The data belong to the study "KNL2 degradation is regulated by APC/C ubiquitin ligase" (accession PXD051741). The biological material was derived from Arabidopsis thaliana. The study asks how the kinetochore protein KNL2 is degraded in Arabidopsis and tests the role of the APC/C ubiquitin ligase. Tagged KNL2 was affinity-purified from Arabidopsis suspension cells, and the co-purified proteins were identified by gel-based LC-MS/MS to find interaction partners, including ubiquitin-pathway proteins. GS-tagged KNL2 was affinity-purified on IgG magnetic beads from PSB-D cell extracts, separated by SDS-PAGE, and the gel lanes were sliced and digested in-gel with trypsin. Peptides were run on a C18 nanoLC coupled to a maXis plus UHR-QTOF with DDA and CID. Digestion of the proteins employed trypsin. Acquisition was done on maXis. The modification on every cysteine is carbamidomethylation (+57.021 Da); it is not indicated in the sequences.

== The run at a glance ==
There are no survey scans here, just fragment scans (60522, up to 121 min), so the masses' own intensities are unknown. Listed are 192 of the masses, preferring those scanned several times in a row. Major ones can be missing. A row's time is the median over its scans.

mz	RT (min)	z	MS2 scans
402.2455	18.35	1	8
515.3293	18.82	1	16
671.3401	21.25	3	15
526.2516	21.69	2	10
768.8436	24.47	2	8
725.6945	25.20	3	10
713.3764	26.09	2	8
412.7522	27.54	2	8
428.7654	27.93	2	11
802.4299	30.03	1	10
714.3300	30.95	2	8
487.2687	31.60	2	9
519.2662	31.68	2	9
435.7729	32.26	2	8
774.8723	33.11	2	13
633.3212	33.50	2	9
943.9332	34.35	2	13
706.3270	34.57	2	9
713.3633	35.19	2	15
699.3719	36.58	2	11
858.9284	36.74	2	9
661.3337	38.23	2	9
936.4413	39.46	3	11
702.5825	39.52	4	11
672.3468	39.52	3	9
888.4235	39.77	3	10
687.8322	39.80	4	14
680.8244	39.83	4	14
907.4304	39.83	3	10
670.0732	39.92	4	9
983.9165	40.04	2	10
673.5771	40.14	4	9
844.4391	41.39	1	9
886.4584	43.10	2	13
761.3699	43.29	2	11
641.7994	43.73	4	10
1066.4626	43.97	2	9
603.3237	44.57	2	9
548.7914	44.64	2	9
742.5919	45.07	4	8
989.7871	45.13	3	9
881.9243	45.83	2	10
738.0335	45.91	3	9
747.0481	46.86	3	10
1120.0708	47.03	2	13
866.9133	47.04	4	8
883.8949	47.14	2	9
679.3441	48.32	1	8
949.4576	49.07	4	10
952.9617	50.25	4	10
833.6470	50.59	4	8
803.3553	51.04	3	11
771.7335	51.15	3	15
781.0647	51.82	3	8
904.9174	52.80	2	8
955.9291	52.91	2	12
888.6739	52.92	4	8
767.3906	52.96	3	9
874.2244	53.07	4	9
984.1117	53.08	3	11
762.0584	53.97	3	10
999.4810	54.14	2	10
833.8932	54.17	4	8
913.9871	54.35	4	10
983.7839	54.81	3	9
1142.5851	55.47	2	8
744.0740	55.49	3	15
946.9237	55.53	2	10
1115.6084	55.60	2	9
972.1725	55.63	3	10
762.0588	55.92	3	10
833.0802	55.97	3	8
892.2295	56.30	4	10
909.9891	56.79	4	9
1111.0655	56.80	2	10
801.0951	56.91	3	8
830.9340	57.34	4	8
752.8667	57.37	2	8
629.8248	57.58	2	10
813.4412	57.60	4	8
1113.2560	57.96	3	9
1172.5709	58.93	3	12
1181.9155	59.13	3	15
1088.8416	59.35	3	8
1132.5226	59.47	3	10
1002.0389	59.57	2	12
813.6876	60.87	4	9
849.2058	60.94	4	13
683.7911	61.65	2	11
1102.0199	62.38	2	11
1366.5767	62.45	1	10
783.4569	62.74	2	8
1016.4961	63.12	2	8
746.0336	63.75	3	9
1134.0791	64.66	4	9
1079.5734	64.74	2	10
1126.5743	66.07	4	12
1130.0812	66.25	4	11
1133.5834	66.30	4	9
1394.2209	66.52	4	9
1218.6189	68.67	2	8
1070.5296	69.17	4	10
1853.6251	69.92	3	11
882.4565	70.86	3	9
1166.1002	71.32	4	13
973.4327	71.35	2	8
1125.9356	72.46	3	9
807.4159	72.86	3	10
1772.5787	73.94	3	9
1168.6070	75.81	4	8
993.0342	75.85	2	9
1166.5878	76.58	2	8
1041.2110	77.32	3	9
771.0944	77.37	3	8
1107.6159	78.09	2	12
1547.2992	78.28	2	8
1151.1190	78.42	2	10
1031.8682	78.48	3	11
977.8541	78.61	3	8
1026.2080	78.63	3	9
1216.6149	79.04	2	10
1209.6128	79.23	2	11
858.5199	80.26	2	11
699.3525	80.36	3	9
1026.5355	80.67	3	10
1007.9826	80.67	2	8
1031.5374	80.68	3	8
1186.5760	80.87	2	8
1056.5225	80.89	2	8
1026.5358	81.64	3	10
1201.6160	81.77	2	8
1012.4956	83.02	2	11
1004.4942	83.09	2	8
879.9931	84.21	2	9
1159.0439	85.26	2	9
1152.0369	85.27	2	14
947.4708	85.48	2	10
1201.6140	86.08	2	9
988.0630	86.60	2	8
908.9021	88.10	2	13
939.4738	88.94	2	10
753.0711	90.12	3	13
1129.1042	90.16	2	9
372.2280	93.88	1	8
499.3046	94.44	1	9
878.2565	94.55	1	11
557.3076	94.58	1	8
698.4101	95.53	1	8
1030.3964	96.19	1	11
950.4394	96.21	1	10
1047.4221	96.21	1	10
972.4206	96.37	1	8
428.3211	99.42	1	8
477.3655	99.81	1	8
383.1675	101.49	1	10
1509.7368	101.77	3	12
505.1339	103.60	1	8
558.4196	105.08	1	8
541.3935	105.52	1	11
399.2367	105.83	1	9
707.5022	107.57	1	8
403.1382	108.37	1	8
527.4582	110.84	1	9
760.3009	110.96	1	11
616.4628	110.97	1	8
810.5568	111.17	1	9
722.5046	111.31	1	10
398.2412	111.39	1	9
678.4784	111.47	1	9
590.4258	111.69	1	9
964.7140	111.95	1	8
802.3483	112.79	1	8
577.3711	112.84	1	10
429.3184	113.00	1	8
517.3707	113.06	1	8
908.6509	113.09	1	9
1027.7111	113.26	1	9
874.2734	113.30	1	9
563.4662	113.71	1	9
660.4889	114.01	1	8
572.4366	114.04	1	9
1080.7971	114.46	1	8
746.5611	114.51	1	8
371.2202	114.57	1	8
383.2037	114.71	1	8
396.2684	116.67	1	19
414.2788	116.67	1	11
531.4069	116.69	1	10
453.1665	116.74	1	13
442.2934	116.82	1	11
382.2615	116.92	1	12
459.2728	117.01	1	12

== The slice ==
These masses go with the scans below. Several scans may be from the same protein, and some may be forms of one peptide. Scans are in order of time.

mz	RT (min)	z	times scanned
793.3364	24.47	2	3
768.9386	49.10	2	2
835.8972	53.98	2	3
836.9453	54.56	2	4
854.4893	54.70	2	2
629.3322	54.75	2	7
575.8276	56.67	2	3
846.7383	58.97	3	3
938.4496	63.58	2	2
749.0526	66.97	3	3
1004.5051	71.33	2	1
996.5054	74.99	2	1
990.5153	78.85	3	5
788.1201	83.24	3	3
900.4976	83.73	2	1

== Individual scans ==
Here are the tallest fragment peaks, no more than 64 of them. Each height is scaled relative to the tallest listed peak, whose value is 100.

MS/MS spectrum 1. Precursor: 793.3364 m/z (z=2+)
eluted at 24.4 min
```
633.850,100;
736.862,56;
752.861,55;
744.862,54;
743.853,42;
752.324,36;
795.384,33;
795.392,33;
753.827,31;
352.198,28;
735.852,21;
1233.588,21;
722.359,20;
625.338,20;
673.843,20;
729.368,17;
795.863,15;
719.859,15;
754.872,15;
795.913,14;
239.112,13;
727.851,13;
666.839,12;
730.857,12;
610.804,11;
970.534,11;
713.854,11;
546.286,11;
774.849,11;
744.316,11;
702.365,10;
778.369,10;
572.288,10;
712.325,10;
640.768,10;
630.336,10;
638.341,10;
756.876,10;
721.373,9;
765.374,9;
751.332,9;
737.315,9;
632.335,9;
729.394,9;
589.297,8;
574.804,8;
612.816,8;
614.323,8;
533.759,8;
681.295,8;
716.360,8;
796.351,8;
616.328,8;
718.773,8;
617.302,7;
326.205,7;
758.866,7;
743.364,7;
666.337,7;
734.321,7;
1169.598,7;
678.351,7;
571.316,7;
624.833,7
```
Ranking: unidentified

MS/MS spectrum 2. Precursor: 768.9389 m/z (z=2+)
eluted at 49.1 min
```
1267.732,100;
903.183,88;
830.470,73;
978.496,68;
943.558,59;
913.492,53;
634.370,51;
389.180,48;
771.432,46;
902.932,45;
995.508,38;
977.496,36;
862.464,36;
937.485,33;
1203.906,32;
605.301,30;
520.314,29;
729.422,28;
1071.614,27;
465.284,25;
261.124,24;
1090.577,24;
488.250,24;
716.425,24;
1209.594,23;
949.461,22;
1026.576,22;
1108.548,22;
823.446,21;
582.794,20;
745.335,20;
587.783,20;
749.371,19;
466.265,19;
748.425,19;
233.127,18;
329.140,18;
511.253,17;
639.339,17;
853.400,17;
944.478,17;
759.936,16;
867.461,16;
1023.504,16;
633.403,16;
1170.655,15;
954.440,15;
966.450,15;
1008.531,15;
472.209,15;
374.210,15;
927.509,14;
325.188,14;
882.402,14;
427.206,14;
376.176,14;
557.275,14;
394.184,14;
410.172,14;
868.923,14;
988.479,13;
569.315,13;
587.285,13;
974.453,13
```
Ranking: {"TPAPVQITAEQILR": "strong"}
Source protein: a variant or close relative of Cell cycle control crn (Crooked neck) protein-like (Q8GTX9)
Annotation: 325.188 int. PVQ | 466.265 b5+ | 634.370 y11++ | 729.422 y6+ | 759.936 parent-H2O++ | 830.470 y7+ | 862.464 b9-NH3+ | 943.558 y8+ | 1008.531 b10+ | 1071.614 y9+ | 1267.732 y11+

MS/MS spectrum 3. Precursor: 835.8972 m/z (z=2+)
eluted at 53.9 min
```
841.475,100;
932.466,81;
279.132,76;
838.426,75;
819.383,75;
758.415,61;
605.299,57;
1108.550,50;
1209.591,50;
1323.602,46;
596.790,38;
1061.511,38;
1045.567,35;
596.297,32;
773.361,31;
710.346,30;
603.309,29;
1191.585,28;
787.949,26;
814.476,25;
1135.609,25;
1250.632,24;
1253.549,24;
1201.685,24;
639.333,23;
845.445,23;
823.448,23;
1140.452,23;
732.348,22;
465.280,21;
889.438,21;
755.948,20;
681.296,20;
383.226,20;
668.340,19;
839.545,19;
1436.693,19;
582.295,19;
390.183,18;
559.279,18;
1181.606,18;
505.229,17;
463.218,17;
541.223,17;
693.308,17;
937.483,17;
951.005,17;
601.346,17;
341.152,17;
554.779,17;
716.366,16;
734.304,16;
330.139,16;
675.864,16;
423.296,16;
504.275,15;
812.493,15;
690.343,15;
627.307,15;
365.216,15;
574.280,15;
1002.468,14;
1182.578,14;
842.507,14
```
Ranking: {"AYIDFEISEGELER": "very strong"}
Source protein: Cell cycle control crn (Crooked neck) protein-like (Q8GTX9)
Annotation: 463.218 b4+ | 603.309 y5+ | 732.348 y6+ | 819.383 y7+ | 932.466 y8+ | 1061.511 y9+ | 1323.602 y11+ | 1436.693 y12+

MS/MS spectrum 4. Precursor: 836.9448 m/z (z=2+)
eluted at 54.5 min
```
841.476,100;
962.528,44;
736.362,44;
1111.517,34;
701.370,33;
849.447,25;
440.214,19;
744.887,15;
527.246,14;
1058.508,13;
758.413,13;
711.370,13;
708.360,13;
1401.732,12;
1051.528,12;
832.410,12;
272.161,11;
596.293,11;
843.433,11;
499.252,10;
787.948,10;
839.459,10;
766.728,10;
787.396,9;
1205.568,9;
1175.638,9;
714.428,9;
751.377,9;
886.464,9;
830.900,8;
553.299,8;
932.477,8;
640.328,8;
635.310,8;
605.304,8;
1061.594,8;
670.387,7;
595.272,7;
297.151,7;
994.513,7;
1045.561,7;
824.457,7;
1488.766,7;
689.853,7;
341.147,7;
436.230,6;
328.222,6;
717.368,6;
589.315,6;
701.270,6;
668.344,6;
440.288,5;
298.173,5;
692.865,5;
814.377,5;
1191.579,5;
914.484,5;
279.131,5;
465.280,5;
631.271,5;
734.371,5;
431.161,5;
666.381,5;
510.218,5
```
Ranking: {"AISPENVLITSAGSWK": "very strong"}
Source protein: SCY1-like protein 2 B (SCYL2B, Q9C9H8)
Annotation: 272.161 b3+ | 298.173 int. ISP | 328.222 int. LIT | 341.147 int. PEN | 440.214 int. PENV | 440.288 int. NVLI | 553.299 int. PENVL | 595.272 b6-NH3+ | 635.310 y6+ | 666.381 int. PENVLI | 692.865 y13-NH3++ | 701.370 y13++ | 711.370 b7+ | 736.362 y7+ | 744.887 y14++ | 824.457 b8+ | 832.410 y8-NH3+ | 849.447 y8+ | 962.528 y9+ | 1061.594 y10+ | 1175.638 y11+ | 1401.732 y13+ | 1488.766 y14+

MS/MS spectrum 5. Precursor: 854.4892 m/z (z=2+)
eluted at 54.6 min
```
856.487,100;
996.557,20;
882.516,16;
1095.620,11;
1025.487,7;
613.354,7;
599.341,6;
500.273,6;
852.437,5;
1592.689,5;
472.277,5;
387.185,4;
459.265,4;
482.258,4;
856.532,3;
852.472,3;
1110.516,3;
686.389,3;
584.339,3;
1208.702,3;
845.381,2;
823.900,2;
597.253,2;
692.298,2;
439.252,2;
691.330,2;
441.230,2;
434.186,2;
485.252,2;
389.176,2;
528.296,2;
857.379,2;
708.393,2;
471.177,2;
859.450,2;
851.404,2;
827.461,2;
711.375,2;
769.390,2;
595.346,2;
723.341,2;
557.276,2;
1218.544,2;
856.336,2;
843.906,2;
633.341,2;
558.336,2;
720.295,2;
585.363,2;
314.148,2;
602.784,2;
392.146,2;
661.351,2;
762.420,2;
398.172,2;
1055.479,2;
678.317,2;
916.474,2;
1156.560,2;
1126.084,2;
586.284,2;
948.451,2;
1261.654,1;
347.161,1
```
Ranking: {"IASDLLVNPVQVNIGR": "very strong"}
Source protein: DEAD-box ATP-dependent RNA helicase 40 (RH40, Q9SQV1)
Annotation: 387.185 b4+ | 459.265 y4+ | 472.277 a5+ | 482.258 b5-H2O+ | 500.273 b5+ | 558.336 y5+ | 595.346 b6-H2O+ | 613.354 b6+ | 686.389 y6+ | 762.420 y14++ | 882.516 y8+ | 996.557 y9+ | 1095.620 y10+ | 1208.702 y11+

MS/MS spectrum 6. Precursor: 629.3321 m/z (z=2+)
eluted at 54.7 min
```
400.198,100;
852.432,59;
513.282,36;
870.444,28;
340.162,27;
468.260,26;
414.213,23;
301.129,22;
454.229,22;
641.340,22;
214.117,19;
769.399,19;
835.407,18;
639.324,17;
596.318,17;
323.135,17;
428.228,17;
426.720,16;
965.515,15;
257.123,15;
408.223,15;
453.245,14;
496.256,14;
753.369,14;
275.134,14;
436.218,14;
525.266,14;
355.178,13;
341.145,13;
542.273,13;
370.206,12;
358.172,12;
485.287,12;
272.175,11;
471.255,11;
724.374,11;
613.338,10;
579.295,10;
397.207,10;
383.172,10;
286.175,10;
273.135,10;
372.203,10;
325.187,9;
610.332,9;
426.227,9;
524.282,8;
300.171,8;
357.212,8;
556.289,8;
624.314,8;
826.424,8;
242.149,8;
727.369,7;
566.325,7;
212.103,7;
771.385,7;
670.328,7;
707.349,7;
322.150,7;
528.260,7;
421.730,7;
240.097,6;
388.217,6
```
Ranking: unassigned

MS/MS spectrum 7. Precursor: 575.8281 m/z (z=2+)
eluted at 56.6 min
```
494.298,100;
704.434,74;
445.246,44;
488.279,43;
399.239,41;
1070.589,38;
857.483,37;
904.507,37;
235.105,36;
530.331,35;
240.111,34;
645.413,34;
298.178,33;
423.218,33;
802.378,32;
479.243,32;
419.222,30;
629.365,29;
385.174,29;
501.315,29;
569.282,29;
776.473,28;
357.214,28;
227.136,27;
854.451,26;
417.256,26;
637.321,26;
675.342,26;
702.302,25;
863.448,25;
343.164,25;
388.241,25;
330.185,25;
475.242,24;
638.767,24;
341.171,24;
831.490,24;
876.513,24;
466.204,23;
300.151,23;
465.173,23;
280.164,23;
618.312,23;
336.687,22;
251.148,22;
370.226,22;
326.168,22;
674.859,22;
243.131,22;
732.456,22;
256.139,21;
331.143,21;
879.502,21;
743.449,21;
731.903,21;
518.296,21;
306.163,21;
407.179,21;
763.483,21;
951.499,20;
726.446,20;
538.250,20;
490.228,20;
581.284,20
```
Ranking: not identified

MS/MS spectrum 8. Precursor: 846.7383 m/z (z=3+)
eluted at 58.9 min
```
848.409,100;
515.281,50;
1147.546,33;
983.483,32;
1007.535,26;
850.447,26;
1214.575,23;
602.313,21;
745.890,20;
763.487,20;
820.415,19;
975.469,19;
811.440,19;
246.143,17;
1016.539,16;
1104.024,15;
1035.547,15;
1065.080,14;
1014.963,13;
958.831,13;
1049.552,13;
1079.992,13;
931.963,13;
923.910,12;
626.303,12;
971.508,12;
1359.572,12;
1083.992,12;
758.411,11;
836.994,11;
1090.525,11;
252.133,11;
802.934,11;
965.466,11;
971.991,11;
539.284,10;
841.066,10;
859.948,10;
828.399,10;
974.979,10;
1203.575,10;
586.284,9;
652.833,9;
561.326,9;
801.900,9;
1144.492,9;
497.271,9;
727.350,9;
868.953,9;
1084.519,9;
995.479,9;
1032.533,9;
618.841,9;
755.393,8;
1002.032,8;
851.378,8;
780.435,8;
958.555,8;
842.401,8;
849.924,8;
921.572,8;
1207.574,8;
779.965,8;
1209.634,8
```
Ranking: {"MLSTNESFRPTALDFTGSNFFR": "strong"}
Source protein: SCY1-like protein 2 B (SCYL2B, Q9C9H8)
Annotation: 727.350 y6+ | 828.399 y7+ | 841.066 parent-NH3+++ | 931.963 y16++ | 975.469 y8+ | 1104.024 y19++ | 1147.546 y20++ | 1203.575 y10+

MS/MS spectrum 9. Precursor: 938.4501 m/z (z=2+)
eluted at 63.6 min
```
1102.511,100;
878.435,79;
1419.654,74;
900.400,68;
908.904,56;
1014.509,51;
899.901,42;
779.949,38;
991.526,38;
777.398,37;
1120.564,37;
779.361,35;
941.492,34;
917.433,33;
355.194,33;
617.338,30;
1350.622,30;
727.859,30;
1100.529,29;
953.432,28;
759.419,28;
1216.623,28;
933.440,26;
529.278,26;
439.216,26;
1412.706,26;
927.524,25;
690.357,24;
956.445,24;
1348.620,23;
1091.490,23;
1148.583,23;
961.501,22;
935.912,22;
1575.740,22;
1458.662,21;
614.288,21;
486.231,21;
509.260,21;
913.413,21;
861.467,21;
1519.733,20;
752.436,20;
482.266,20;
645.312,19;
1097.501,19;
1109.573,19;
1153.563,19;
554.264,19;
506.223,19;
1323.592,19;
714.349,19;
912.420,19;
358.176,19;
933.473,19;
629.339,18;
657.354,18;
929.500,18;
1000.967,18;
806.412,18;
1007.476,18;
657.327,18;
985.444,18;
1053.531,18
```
Ranking: {"AGATGVAFTFFTEQDWK": "strong"}
Source protein: DEAD-box ATP-dependent RNA helicase 40 (RH40, Q9SQV1)
Annotation: 358.176 b5+ | 657.327 b8-H2O+ | 779.361 y13-H2O++ | 953.432 y7+ | 1153.563 b12-H2O+ | 1348.620 y10+ | 1419.654 y11+ | 1575.740 y13+

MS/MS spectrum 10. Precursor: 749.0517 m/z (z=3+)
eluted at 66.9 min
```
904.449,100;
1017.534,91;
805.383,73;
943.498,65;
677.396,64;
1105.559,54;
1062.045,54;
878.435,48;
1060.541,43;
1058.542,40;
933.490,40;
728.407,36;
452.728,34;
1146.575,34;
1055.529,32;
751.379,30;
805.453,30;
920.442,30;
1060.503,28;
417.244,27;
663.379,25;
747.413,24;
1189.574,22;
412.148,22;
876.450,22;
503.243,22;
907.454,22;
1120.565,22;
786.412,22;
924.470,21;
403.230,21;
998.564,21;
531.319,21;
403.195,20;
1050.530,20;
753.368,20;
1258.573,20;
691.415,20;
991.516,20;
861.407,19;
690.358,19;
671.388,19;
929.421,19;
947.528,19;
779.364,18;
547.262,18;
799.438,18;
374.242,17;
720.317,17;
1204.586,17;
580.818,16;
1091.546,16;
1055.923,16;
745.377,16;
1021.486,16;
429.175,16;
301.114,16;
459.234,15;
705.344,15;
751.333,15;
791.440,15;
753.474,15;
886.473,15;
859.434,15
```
Ranking: {"ALQDYELLDQIGSAGPGLAWK": "strong"}
Source protein: SCY1-like protein 2 B (SCYL2B, Q9C9H8)
Annotation: 671.388 y6+ | 720.317 b6+ | 728.407 y7+ | 799.438 y8+ | 886.473 y9+ | 943.498 y10+ | 1189.574 b10+

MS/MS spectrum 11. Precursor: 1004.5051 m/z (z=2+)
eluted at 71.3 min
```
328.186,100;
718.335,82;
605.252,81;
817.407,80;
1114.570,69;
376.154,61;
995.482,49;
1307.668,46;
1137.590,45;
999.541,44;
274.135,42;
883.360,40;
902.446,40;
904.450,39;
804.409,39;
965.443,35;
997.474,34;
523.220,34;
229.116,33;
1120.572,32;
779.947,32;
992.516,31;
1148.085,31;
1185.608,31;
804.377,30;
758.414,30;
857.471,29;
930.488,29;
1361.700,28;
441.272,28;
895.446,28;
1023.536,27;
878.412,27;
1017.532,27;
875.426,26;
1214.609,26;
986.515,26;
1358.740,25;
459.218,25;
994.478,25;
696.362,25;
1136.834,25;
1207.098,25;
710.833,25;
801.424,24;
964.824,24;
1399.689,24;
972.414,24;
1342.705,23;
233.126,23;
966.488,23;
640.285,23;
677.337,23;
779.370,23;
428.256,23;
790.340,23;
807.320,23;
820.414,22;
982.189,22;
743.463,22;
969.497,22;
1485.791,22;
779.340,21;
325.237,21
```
Ranking: {"M[Oxidation]IDFQQVSLLVLDEADR": "very strong"}
Source protein: DEAD-box ATP-dependent RNA helicase 40 (RH40, Q9SQV1)
Annotation: 328.186 int. VLD | 376.154 b3+ | 441.272 int. LVLD | 523.220 b4+ | 605.252 y5+ | 718.335 y6+ | 779.340 b6+ | 817.407 y7+ | 878.412 b7+ | 930.488 y8+ | 965.443 b8+ | 1485.791 y13+

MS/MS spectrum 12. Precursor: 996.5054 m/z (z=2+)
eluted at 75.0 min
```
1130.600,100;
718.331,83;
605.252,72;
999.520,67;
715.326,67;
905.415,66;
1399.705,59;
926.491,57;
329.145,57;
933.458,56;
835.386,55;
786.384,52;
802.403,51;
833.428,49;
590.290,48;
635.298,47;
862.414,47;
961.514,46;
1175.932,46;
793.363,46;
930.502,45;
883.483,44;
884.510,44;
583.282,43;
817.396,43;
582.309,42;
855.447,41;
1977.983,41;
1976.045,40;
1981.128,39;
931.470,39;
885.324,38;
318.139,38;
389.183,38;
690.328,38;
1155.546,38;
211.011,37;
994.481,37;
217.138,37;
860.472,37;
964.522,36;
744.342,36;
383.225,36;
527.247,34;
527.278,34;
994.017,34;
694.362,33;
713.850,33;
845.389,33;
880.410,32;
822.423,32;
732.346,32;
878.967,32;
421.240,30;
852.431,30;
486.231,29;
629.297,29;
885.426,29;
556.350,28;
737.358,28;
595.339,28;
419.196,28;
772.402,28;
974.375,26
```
Compared with scan 11, this peptide measures about 16.00 Da lighter. The peaks in common include scan 11's y5+, y6+, y7+ and y8+. Moved by the same mass: that scan's b7+ to 862.414.
Ranking: {"MIDFQQVSLLVLDEADR": "strong"}
Source protein: DEAD-box ATP-dependent RNA helicase 40 (RH40, Q9SQV1)
Annotation: 217.138 a2+ | 605.252 y5+ | 635.298 b5+ | 718.331 y6+ | 817.396 y7+ | 845.389 b7-NH3+ | 862.414 b7+ | 930.502 y8+ | 1130.600 y10+

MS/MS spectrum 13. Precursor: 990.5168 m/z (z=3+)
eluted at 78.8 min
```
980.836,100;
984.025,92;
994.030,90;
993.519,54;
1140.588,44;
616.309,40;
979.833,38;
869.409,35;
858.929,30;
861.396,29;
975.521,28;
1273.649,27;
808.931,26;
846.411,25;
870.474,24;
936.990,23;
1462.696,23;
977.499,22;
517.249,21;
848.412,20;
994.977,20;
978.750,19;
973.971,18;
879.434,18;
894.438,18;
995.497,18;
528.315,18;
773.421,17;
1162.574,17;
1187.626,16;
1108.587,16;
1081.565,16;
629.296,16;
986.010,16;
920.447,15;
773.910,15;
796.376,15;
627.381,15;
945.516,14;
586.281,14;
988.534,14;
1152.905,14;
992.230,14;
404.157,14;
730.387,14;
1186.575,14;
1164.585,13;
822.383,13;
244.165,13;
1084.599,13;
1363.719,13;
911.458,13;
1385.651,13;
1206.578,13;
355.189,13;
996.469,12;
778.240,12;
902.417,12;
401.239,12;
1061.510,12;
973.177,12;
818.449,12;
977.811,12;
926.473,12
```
Ranking: {"NAM[Oxidation]ALVTEPLFASVANALGNVENVANVPK": "strong"}
Source protein: a variant or close relative of SCY1-like protein 2 B (SCYL2B, Q9C9H8)
Annotation: 244.165 y2+ | 404.157 b4+ | 517.249 b5+ | 528.315 y5+ | 616.309 b6+ | 627.381 y6+ | 846.411 b8+ | 870.474 y8+ | 1140.588 y11+ | 1186.575 b11-NH3+

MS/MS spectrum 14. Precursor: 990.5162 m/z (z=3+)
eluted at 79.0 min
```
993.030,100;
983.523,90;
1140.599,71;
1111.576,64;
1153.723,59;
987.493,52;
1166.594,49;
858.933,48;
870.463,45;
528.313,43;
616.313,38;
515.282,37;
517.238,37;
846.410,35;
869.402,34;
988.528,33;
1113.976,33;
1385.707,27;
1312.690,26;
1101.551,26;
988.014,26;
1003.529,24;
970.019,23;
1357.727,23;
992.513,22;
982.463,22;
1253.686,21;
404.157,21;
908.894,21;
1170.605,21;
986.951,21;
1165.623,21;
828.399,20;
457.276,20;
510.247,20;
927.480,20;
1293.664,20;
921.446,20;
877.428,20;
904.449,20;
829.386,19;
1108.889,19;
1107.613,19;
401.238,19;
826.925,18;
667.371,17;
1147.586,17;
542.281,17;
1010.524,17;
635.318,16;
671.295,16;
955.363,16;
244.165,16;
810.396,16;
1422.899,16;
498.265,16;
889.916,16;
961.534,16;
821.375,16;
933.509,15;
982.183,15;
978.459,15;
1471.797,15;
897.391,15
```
Same precursor as scan 13 and at about the same time. Recurring here: that scan's b4+, b5+, b6+, b8+, y2+, y5+, y8+ and y11+.
Ranking: {"NAM[Oxidation]ALVTEPLFASVANALGNVENVANVPK": "strong"}
Source protein: a variant or close relative of SCY1-like protein 2 B (SCYL2B, Q9C9H8)
Annotation: 244.165 y2+ | 404.157 b4+ | 457.276 y4+ | 517.238 b5+ | 528.313 y5+ | 616.313 b6+ | 828.399 b8-H2O+ | 829.386 b8-NH3+ | 846.410 b8+ | 870.463 y8+ | 1140.599 y11+ | 1253.686 y12+

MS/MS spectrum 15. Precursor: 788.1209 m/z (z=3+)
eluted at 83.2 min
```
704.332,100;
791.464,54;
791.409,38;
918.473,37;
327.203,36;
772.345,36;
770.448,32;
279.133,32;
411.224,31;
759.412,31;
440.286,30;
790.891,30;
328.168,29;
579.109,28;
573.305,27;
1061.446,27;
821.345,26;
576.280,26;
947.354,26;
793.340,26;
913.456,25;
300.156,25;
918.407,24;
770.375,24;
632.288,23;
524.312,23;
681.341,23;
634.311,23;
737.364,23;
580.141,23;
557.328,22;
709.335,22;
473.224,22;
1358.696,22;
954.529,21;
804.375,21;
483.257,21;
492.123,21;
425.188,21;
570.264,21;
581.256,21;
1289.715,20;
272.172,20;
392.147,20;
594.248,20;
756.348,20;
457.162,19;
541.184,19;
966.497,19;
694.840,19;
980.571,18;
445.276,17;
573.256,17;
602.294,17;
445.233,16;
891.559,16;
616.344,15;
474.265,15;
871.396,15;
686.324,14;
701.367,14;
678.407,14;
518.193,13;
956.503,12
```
Ranking: {"NLVLQPIILPMVLTIAQSQDR": "strong"}
Source protein: SCY1-like protein 2 B (SCYL2B, Q9C9H8)
Annotation: 327.203 b3+ | 440.286 b4+ | 686.324 y6-H2O+ | 704.332 y6+ | 891.559 b8+ | 918.473 y8+ | 1358.696 y12+

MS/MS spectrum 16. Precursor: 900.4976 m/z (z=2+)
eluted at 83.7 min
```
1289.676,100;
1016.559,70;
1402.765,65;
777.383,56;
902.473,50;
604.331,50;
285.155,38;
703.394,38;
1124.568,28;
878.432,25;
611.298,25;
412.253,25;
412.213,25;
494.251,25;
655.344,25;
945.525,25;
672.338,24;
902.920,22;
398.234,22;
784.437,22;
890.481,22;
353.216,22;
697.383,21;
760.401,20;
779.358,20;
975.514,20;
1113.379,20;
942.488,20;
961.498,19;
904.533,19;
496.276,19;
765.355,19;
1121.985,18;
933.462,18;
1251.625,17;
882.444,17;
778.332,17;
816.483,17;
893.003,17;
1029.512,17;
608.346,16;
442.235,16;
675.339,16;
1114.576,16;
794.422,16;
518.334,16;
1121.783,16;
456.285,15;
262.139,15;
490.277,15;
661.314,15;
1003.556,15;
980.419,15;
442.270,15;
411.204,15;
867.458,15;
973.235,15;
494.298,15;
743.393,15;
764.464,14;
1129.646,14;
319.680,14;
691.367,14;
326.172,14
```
Ranking: {"VNALLCLAELVQTLDK": "very strong"}
Source protein: SCY1-like protein 2 B (SCYL2B, Q9C9H8) (or a close relative)
Annotation: 262.139 y2+ | 285.155 b3+ | 412.253 int. NALL | 494.298 b5-NH3+ | 604.331 y5+ | 703.394 y6+ | 784.437 b7+ | 816.483 y7+ | 945.525 y8+ | 1016.559 y9+ | 1129.646 y10+ | 1289.676 y11+ | 1402.765 y12+

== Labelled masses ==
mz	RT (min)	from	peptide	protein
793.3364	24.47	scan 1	unknown	-
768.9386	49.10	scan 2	TPAPVQITAEQILR	a variant or close relative of Cell cycle control crn (Crooked neck) protein-like (Q8GTX9)
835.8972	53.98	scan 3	AYIDFEISEGELER	Cell cycle control crn (Crooked neck) protein-like (Q8GTX9)
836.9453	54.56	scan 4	AISPENVLITSAGSWK	SCYL2B
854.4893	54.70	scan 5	IASDLLVNPVQVNIGR	RH40
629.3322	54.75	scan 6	unknown	-
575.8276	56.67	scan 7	unknown	-
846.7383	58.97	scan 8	MLSTNESFRPTALDFTGSNFFR	SCYL2B
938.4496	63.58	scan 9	AGATGVAFTFFTEQDWK	RH40
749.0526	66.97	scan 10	ALQDYELLDQIGSAGPGLAWK	SCYL2B
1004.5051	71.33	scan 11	M[Oxidation]IDFQQVSLLVLDEADR	RH40
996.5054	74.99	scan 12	MIDFQQVSLLVLDEADR	RH40
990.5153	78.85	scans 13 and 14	NAM[Oxidation]ALVTEPLFASVANALGNVENVANVPK	a variant or close relative of SCYL2B
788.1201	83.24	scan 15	NLVLQPIILPMVLTIAQSQDR	SCYL2B
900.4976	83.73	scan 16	VNALLCLAELVQTLDK	SCYL2B (or a close relative)

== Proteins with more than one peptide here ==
- Scans 2 and 3: 2 peptides of Cell cycle control crn (Crooked neck) protein-like (Q8GTX9) or of its close relatives.
- Scans 4, 8, 10, 13, 14, 15 and 16: 6 peptides of SCY1-like protein 2 B (SCYL2B, Q9C9H8) or of its close relatives.
- Scans 5, 9, 11 and 12: 3 peptides of DEAD-box ATP-dependent RNA helicase 40 (RH40, Q9SQV1). These scans cover residues 576-592, 629-644 and 773-789 of its 1088 residues.